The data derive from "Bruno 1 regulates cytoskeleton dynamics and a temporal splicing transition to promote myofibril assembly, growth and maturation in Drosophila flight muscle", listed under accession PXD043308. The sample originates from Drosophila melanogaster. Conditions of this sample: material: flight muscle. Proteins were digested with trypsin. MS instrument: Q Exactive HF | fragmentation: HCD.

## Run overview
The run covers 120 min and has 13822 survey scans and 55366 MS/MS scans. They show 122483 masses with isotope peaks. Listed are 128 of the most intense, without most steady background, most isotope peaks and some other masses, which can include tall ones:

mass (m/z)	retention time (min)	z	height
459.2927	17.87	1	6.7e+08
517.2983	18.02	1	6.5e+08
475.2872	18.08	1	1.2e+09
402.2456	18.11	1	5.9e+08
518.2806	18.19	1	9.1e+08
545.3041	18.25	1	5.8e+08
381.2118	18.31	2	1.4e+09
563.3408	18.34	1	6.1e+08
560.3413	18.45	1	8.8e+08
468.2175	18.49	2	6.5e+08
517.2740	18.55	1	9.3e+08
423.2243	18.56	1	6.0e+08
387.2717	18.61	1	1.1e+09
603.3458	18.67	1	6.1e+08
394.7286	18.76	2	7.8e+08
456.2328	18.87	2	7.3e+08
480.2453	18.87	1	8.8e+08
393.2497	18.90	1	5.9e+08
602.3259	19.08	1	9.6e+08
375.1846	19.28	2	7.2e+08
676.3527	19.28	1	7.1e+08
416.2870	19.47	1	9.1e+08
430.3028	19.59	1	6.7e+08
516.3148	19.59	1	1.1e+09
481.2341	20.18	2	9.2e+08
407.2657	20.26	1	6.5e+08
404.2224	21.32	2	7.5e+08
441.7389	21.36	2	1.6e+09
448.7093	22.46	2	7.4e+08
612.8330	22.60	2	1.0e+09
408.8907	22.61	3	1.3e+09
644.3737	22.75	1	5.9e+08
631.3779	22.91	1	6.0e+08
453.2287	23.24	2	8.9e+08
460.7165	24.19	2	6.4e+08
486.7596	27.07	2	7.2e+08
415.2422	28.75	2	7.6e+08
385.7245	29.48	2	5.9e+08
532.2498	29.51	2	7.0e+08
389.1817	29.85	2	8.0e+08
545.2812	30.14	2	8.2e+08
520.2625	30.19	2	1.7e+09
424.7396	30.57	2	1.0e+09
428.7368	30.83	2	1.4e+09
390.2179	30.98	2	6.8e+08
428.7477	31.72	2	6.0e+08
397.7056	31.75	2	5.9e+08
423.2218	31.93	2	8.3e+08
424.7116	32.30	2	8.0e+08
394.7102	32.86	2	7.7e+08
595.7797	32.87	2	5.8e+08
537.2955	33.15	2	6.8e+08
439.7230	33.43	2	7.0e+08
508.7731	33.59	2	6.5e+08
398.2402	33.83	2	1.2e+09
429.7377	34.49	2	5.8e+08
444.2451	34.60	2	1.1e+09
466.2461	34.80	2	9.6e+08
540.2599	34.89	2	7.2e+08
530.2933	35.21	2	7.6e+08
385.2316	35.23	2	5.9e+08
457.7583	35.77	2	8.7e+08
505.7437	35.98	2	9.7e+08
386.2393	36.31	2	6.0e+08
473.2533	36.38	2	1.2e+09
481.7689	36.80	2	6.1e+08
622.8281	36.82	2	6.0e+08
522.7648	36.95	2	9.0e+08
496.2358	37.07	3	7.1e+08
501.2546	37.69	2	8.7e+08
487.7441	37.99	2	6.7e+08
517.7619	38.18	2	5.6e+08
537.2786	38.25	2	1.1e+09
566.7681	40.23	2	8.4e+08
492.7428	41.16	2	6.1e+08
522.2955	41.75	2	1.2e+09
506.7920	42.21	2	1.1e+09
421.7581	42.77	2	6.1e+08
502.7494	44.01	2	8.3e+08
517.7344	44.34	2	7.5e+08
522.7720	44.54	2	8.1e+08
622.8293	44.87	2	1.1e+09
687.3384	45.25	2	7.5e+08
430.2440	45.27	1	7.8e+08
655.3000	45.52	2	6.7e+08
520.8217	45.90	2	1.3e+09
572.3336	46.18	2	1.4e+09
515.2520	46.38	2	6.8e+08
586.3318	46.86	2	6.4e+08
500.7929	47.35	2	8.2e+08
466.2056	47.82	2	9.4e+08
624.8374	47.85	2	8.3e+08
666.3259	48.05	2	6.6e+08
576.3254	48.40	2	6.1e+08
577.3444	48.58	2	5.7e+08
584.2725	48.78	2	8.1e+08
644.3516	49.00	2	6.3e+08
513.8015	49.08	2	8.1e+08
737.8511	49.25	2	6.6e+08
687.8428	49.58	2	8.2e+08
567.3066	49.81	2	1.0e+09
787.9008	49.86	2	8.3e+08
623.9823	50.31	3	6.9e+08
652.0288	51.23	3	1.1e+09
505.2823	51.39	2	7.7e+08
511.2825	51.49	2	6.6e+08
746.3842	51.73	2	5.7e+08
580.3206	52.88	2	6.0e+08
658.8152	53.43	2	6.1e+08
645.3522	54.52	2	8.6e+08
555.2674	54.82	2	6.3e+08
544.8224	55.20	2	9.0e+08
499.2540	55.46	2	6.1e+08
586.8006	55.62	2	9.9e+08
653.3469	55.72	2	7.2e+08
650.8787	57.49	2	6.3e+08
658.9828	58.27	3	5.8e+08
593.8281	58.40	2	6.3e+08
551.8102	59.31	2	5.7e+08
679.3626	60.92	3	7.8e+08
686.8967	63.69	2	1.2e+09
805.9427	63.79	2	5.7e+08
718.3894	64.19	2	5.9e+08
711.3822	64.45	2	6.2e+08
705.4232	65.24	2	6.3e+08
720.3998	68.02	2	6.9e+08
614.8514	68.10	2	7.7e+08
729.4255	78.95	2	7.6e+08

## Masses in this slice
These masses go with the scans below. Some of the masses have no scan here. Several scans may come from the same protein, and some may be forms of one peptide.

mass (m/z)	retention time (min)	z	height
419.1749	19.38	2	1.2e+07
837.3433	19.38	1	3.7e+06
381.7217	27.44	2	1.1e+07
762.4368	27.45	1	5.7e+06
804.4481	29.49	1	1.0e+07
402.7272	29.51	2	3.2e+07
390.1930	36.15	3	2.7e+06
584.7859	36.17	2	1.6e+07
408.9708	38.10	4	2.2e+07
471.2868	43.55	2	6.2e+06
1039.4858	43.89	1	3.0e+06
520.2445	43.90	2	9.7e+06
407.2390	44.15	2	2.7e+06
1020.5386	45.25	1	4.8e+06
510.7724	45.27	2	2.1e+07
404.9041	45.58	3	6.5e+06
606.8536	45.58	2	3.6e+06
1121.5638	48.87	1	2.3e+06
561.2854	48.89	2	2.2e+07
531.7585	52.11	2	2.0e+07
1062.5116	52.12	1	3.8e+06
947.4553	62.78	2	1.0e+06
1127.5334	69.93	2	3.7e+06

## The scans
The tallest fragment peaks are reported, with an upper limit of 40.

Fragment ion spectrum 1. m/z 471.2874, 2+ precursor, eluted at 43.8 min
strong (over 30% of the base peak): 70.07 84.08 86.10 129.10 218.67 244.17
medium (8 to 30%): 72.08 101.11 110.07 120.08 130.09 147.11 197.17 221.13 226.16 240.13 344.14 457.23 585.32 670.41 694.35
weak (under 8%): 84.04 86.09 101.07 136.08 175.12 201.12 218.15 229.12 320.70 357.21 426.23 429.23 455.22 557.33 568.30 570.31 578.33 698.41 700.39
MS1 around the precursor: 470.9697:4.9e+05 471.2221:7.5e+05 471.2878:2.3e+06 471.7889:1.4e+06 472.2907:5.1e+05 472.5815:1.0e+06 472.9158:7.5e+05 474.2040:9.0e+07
Peak assignments:
147.11: y1 +K
244.17: y2 +P
700.39: y6
357.21: b3 +KID
585.32: b5 +DL
698.41: b6 +I
129.10: y1-H2O
130.09: y1-NH3
226.16: y2-H2O
455.22: b4-NH3
101.11: a1
557.33: a5
670.41: a6
201.12: int ID-CO
229.12: int ID
344.14: int IDD
457.23: int IDDL
70.07: immonium P
84.08: immonium K-NH3
86.10: immonium L/I
Plausible peptides:
1. KIDDLIPK: high
Protein: Bent, isoform I (bt, L0MN91)

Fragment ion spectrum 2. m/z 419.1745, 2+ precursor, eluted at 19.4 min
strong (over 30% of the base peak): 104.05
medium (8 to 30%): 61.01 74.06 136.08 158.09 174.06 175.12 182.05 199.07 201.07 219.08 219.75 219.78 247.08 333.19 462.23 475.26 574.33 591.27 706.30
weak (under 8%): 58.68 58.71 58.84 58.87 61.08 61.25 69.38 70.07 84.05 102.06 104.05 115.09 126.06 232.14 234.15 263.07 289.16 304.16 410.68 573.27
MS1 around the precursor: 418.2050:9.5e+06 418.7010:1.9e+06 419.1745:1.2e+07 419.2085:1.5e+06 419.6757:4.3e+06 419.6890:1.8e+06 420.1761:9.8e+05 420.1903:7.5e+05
Peak assignments:
175.12: y1 +R
232.14: y2 +G
333.19: y3 +T
462.23: y4 +E
591.27: y5 +E
706.30: y6 +D
247.08: b2 +MD
158.09: y1-NH3
573.27: y5-H2O
219.08: a2
74.06: immonium T
84.05: immonium E-H2O
102.06: immonium E
104.05: immonium M
Plausible peptides:
1. MDEETGR: high
Protein: Bent, isoform I (bt, L0MN91)

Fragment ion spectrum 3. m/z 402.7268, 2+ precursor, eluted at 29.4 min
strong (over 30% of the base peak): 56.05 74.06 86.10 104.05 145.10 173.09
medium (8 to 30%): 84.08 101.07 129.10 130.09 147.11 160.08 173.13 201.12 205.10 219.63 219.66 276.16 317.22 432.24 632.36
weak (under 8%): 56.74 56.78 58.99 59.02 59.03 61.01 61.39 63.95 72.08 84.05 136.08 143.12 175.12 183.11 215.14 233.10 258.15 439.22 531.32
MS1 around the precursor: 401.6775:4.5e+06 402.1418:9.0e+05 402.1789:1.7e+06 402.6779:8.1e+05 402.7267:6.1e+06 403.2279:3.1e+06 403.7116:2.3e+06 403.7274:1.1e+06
Peak assignments:
147.11: y1 +K
317.22: y3 +GL
432.24: y4 +D
531.32: y5 +V
632.36: y6 +T
173.09: b2 +TA
129.10: y1-H2O
130.09: y1-NH3
74.06: a1
145.10: a2
173.13: int TV-CO
183.11: int TV-H2O
201.12: int TV
72.08: immonium V
84.08: immonium K-NH3
86.10: immonium L/I
Plausible peptides:
1. TATVDGLK: high
Protein: Bent, isoform I (bt, L0MN91)

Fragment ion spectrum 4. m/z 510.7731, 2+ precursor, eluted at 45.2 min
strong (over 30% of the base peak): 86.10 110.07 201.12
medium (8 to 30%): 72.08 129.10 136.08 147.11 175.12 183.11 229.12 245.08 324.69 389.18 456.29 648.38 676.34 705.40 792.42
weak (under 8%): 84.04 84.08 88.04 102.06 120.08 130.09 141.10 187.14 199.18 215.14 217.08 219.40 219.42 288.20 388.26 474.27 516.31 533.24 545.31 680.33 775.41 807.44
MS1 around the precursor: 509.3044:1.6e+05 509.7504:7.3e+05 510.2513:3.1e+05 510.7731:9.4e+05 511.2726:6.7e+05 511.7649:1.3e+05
Peak assignments:
147.11: y1 +K
388.26: y3 +QI
648.38: y5 +PY
324.69: y5²⁺
705.40: y6 +G
792.42: y7 +S
229.12: b2 +DL
129.10: y1-H2O
130.09: y1-NH3
88.04: a1
201.12: a2
389.18: int PYQ
84.04: immonium Q-NH3
84.08: immonium K-NH3
86.10: immonium L/I
136.08: immonium Y
Plausible peptides:
1. DLSGPYQIK: high
Protein: Bent, isoform I (bt, L0MN91)

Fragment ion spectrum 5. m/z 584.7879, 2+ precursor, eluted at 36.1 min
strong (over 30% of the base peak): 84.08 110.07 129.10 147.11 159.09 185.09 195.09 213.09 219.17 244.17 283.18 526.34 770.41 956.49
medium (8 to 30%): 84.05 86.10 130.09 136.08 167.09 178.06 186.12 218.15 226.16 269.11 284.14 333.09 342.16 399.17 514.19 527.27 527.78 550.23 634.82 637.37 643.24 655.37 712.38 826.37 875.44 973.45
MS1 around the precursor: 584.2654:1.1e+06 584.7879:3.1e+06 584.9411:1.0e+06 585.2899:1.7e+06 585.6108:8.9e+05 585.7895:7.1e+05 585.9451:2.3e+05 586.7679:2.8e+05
Peak assignments:
147.11: y1 +K
244.17: y2 +P
526.34: y5 +PGK
655.37: y6 +E
770.41: y7 +D
956.49: y8 +W
527.27: y9²⁺ +P
213.09: b2 +DP
399.17: b3 +W
514.19: b4 +D
643.24: b5 +E
129.10: y1-H2O
130.09: y1-NH3
226.16: y2-H2O
637.37: y6-H2O
185.09: a2
186.12: int GK
283.18: int PGK
284.14: int PW
84.05: immonium E-H2O
84.08: immonium K-NH3
159.09: immonium W
Plausible peptides:
1. DPWDEPGKPK: high
Protein: Bent, isoform I (bt, L0MN91)

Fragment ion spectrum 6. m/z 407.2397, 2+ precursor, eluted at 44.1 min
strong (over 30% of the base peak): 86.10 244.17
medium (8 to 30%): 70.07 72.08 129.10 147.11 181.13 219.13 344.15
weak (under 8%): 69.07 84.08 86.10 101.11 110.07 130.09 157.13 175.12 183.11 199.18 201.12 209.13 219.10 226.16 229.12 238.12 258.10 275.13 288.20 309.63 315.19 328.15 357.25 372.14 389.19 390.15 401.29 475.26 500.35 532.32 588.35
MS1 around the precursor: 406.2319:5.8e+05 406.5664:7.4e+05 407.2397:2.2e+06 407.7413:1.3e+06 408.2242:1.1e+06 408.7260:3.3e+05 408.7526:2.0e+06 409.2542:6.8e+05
Compared with scan 1, the neutral mass is about 128.10 Da lighter. The peaks in common include that scan's y1 and y2. Moved by the same mass: that scan's b3 to 229.12 (b2 here).
Peak assignments:
147.11: y1 +K
244.17: y2 +P
357.25: y3 +I
229.12: b2 +ID
344.15: b3 +D
129.10: y1-H2O
130.09: y1-NH3
226.16: y2-H2O
201.12: a2
70.07: immonium P
84.08: immonium K-NH3
86.10: immonium L/I
101.11: immonium K
Plausible peptides:
1. IDDLIPK: high
Protein: Bent, isoform I (bt, L0MN91)

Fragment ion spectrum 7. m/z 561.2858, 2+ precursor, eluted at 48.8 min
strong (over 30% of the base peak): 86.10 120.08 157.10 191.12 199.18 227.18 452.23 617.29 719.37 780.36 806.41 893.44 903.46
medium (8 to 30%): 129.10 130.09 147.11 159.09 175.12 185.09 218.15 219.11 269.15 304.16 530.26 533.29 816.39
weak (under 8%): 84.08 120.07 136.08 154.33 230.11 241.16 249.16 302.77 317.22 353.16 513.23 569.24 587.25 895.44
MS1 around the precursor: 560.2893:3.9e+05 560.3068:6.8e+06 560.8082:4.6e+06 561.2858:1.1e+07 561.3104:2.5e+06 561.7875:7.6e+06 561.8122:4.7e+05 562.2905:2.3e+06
Peak assignments:
147.11: y1 +K
218.15: y2 +A
317.22: y3 +V
533.29: y5 +SE
719.37: y6 +W
806.41: y7 +S
903.46: y8 +P
452.23: y8²⁺
219.11: b2 +FA
129.10: y1-H2O
130.09: y1-NH3
191.12: a2
157.10: int PS-CO
185.09: int PS
84.08: immonium K-NH3
120.08: immonium F
159.09: immonium W
Plausible peptides:
1. FAPSWSEVAK: high
Protein: Bent, isoform I (bt, L0MN91)
Probably mixed in: LLLYSPEER/2 at m/z 560.31, with y1 175.12, b2 227.18, y2 304.16, y4 530.26, y5 617.29, y6 780.36, y7 893.44

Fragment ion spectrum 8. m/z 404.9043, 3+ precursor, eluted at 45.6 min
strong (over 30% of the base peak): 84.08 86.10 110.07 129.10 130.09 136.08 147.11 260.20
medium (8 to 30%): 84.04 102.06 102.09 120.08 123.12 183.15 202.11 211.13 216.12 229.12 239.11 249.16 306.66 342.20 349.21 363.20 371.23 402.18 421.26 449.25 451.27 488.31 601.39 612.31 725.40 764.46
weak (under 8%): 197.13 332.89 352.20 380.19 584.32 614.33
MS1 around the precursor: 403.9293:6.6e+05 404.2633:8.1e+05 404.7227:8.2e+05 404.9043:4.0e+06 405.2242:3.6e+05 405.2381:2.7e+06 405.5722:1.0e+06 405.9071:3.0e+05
Peak assignments:
147.11: y1 +K
260.20: y2 +I
488.31: y4 +VE
601.39: y5 +I
764.46: y6 +Y
451.27: y7²⁺ +H
449.25: b4
612.31: b5 +Y
306.66: b5²⁺
725.40: b6 +I
363.20: b6²⁺
129.10: y1-H2O
130.09: y1-NH3
371.23: y3-H2O
216.12: b4-H2O²⁺
183.15: a2
421.26: a4
584.32: a5
229.12: int VE
239.11: int TH
342.20: int IVE
352.20: int ITH
402.18: int THY
84.04: immonium E-H2O
84.08: immonium K-NH3
86.10: immonium L/I
102.06: immonium E
110.07: immonium H
136.08: immonium Y
Plausible peptides:
1. PITHYIVEIK: high
Protein: Bent, isoform I (bt, L0MN91)

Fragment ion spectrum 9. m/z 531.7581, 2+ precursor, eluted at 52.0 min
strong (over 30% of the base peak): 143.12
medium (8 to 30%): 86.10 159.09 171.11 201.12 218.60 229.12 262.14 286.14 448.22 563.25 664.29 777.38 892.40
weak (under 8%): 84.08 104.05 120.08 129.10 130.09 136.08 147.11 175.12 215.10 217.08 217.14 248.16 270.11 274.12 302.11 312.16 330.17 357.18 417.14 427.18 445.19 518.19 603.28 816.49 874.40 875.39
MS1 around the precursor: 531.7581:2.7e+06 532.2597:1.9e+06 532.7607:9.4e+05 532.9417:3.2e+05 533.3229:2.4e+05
Peak assignments:
147.11: y1 +K
262.14: y2 +D
448.22: y3 +W
563.25: y4 +D
664.29: y5 +T
777.38: y6 +L
892.40: y7 +D
171.11: b2 +AV
286.14: b3 +D
129.10: y1-H2O
130.09: y1-NH3
874.40: y7-H2O
143.12: a2
201.12: int DL-CO
215.10: int VD
217.08: int TD
229.12: int DL
274.12: int DW-CO
302.11: int DW
312.16: int DLT-H2O
330.17: int DLT
417.14: int DWD
445.19: int DLTD
518.19: int TDWD
84.08: immonium K-NH3
86.10: immonium L/I
159.09: immonium W
Plausible peptides:
1. AVDLTDWDK: high
Protein: Bent, isoform I (bt, L0MN91)

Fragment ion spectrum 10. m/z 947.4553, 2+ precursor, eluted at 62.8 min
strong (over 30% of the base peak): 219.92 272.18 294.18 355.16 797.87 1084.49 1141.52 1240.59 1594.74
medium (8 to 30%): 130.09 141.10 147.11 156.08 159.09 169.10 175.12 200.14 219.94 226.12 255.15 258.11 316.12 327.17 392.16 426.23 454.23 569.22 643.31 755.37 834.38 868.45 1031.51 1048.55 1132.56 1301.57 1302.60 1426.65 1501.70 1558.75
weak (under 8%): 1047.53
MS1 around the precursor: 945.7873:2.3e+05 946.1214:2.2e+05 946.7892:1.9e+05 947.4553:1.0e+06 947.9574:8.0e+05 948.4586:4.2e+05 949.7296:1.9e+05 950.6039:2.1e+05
Peak assignments:
147.11: y1 +K
294.18: y2 +F
643.31: y5 +SFD
1084.49: y9
1141.52: y10 +G
1240.59: y11 +V
1426.65: y13 +GE
1594.74: y15 +PA
797.87: y15²⁺
130.09: y1-NH3
272.18: a2
141.10: int PA-CO
169.10: int PA
226.12: int PAG
258.11: int AGE
355.16: int PAGE
454.23: int PAGEV
159.09: immonium W
Plausible peptides:
1. WIPAGEVGPNETSFDFK: high
Protein: Bent, isoform I (bt, L0MN91)

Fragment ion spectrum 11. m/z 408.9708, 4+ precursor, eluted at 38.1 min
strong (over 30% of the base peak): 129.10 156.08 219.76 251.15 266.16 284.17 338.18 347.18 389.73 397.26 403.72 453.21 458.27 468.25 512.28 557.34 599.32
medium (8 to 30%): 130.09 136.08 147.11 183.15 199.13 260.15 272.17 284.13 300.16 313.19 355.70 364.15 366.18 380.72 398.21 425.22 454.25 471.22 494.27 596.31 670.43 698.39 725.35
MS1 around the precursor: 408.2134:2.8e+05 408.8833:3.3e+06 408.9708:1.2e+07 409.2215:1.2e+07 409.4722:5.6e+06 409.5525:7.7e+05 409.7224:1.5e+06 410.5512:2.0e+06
Peak assignments:
147.11: y1 +K
284.17: y2 +H
397.26: y3 +I
199.13: y3²⁺
512.28: y4 +D
599.32: y5 +S
300.16: y5²⁺
698.39: y6 +V
313.19: b3 +PSK
596.31: b6 +PEG
347.18: b7²⁺ +P
403.72: b8²⁺ +I
468.25: b9²⁺ +E
129.10: y1-H2O
130.09: y1-NH3
266.16: y2-H2O
494.27: y4-H2O
338.18: b7-H2O²⁺
251.15: int IH
284.13: int PEG
366.18: int DIH
453.21: int SDIH
Plausible peptides:
1. PSKPEGPIEVSDIHK: low
2. PSKPEGPLEVSDIHK: low
Mass alone cannot separate the I and L versions.
Protein: Bent, isoform I (bt, L0MN91)

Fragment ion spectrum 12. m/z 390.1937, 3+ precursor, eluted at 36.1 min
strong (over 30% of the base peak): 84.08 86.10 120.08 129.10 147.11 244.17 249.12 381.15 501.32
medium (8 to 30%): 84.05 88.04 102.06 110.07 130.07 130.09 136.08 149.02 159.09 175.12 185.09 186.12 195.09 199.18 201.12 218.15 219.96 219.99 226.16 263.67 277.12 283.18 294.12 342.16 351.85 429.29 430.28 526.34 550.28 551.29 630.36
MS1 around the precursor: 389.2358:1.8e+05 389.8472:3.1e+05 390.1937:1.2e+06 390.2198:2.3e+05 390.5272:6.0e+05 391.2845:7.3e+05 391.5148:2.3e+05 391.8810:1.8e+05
Same neutral mass as scan 5, in a different charge state and at about the same time. The peaks in common include that scan's y1, y2 and y5.
Peak assignments:
147.11: y1 +K
244.17: y2 +P
429.29: y4 +GK
526.34: y5 +P
263.67: y5²⁺
351.85: y9³⁺
129.10: y1-H2O
130.09: y1-NH3
226.16: y2-H2O
88.04: a1
185.09: a2
283.18: int PGK
84.05: immonium E-H2O
84.08: immonium K-NH3
102.06: immonium E
159.09: immonium W
Plausible peptides:
1. DPWDEPGKPK: fairly high
Protein: Bent, isoform I (bt, L0MN91)

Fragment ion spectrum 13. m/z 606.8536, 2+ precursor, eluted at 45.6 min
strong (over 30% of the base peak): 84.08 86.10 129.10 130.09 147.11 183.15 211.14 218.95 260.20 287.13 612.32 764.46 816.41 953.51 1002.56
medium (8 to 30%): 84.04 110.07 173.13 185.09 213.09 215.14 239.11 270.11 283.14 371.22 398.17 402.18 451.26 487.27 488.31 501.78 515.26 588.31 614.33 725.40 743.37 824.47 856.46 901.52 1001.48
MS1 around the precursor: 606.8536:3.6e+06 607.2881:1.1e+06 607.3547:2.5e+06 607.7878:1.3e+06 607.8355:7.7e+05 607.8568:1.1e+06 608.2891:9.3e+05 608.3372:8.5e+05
The same neutral mass as scan 8, at another charge and at about the same time. Recurring here: that scan's b5, b6, y1, y2, y4, y6 and y7²⁺.
Peak assignments:
147.11: y1 +K
260.20: y2 +I
488.31: y4 +VE
764.46: y6 +YI
901.52: y7 +H
451.26: y7²⁺
1002.56: y8 +T
501.78: y8²⁺
211.14: b2 +PI
612.32: b5 +THY
725.40: b6 +I
824.47: b7 +V
953.51: b8 +E
129.10: y1-H2O
130.09: y1-NH3
183.15: a2
215.14: int IT
239.11: int TH
402.18: int THY
515.26: int ITHY
84.04: immonium E-H2O
84.08: immonium K-NH3
86.10: immonium L/I
110.07: immonium H
Plausible peptides:
1. PITHYIVEIK: high
Protein: Bent, isoform I (bt, L0MN91)

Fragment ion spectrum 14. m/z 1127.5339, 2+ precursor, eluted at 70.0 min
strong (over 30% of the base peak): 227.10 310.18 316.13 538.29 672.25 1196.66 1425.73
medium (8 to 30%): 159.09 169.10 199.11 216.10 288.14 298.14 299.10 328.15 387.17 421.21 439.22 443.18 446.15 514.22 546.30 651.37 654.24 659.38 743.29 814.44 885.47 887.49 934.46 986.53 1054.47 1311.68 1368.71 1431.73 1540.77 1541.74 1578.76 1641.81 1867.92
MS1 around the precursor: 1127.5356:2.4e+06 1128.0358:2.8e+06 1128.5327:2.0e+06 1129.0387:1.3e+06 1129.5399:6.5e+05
Peak assignments:
310.18: y2 +YK
439.22: y3 +E
538.29: y4 +V
651.37: y5 +I
814.44: y6 +Y
885.47: y7 +A
986.53: y8 +T
1196.66: y10 +PI
1311.68: y11 +D
1368.71: y12 +G
1425.73: y13 +G
1540.77: y14 +D
1641.81: y15 +T
1867.92: y17 +PE
934.46: y17²⁺
316.13: b2 +WE
387.17: b3 +A
421.21: y3-H2O
288.14: a2
169.10: int AP
199.11: int PE-CO
227.10: int PE
298.14: int EAP
328.15: int PET
443.18: int PETD
546.30: int PITAY
659.38: int PITAYI
159.09: immonium W
Plausible peptides:
1. WEAPETDGGDPITAYIVEYK: high
Protein: Bent, isoform I (bt, L0MN91)

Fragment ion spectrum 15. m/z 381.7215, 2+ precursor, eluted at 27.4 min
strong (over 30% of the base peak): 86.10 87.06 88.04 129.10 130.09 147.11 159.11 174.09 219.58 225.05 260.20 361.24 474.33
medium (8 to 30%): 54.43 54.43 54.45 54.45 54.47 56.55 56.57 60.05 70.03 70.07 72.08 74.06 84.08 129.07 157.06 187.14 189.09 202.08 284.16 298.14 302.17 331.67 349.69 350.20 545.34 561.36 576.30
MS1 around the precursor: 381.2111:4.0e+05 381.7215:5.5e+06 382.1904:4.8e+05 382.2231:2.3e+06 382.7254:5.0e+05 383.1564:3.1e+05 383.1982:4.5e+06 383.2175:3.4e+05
Peak assignments:
147.11: y1 +K
260.20: y2 +I
361.24: y3 +T
474.33: y4 +I
561.36: y5 +S
202.08: b2 +NS
129.10: y1-H2O
130.09: y1-NH3
87.06: a1
174.09: a2
284.16: int SIT-H2O
302.17: int SIT
60.05: immonium S
74.06: immonium T
84.08: immonium K-NH3
86.10: immonium L/I
Plausible peptides:
1. NSSITIK: high
Protein: Bent, isoform I (bt, L0MN91)

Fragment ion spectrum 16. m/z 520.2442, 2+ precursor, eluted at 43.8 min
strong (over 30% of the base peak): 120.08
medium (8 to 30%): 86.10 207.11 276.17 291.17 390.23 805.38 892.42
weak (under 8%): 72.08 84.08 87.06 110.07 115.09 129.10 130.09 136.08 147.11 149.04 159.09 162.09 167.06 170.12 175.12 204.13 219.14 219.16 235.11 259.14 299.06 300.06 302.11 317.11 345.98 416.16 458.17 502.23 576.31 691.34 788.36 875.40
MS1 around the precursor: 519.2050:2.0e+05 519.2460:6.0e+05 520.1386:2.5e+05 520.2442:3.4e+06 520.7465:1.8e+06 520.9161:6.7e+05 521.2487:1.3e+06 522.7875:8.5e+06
Peak assignments:
147.11: y1 +K
204.13: y2 +G
291.17: y3 +S
390.23: y4 +V
576.31: y5 +W
691.34: y6 +D
805.38: y7 +N
892.42: y8 +S
235.11: b2 +FS
129.10: y1-H2O
130.09: y1-NH3
788.36: y7-NH3
207.11: a2
302.11: int DW
317.11: int SND
416.16: int NDW
72.08: immonium V
84.08: immonium K-NH3
87.06: immonium N
120.08: immonium F
159.09: immonium W
Plausible peptides:
1. FSNDWVSGK: high
Protein: Bent, isoform I (bt, L0MN91)

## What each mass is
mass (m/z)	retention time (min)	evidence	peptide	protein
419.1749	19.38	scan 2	MDEETGR	Bent, isoform I (L0MN91)
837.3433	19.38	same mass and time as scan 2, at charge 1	MDEETGR	Bent, isoform I (L0MN91)
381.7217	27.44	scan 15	NSSITIK	Bent, isoform I (L0MN91)
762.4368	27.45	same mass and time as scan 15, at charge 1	NSSITIK	Bent, isoform I (L0MN91)
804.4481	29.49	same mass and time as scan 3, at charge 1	TATVDGLK	Bent, isoform I (L0MN91)
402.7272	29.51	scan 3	TATVDGLK	Bent, isoform I (L0MN91)
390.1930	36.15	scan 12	DPWDEPGKPK	Bent, isoform I (L0MN91)
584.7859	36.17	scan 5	DPWDEPGKPK	Bent, isoform I (L0MN91)
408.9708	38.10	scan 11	PSKPEGPIEVSDIHK (I or L uncertain)	Bent, isoform I (L0MN91)
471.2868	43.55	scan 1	KIDDLIPK	Bent, isoform I (L0MN91)
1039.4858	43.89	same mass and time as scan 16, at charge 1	FSNDWVSGK	Bent, isoform I (L0MN91)
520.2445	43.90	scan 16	FSNDWVSGK	Bent, isoform I (L0MN91)
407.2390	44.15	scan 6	IDDLIPK	Bent, isoform I (L0MN91)
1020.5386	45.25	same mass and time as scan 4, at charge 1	DLSGPYQIK	Bent, isoform I (L0MN91)
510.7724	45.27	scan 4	DLSGPYQIK	Bent, isoform I (L0MN91)
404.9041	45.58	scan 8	PITHYIVEIK	Bent, isoform I (L0MN91)
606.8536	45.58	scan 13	PITHYIVEIK	Bent, isoform I (L0MN91)
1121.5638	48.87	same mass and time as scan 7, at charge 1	FAPSWSEVAK	Bent, isoform I (L0MN91)
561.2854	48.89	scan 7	FAPSWSEVAK	Bent, isoform I (L0MN91)
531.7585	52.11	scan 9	AVDLTDWDK	Bent, isoform I (L0MN91)
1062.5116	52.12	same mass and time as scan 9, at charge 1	AVDLTDWDK	Bent, isoform I (L0MN91)
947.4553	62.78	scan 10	WIPAGEVGPNETSFDFK	Bent, isoform I (L0MN91)
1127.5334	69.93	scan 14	WEAPETDGGDPITAYIVEYK	Bent, isoform I (L0MN91)

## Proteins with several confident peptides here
- Scans 1, 2, 3, 4, 5, 6, 7, 8, 9, 10, 11, 12, 13, 14, 15 and 16: 14 peptides of Bent, isoform I (bt, L0MN91). These scans cover residues 2005-2013, 2095-2102, 2131-2149, 2156-2175, 2178-2186, 2194-2201, 2293-2299, 2372-2395, 2464-2473, 2476-2485 and 3229-3243 of its 8866 residues.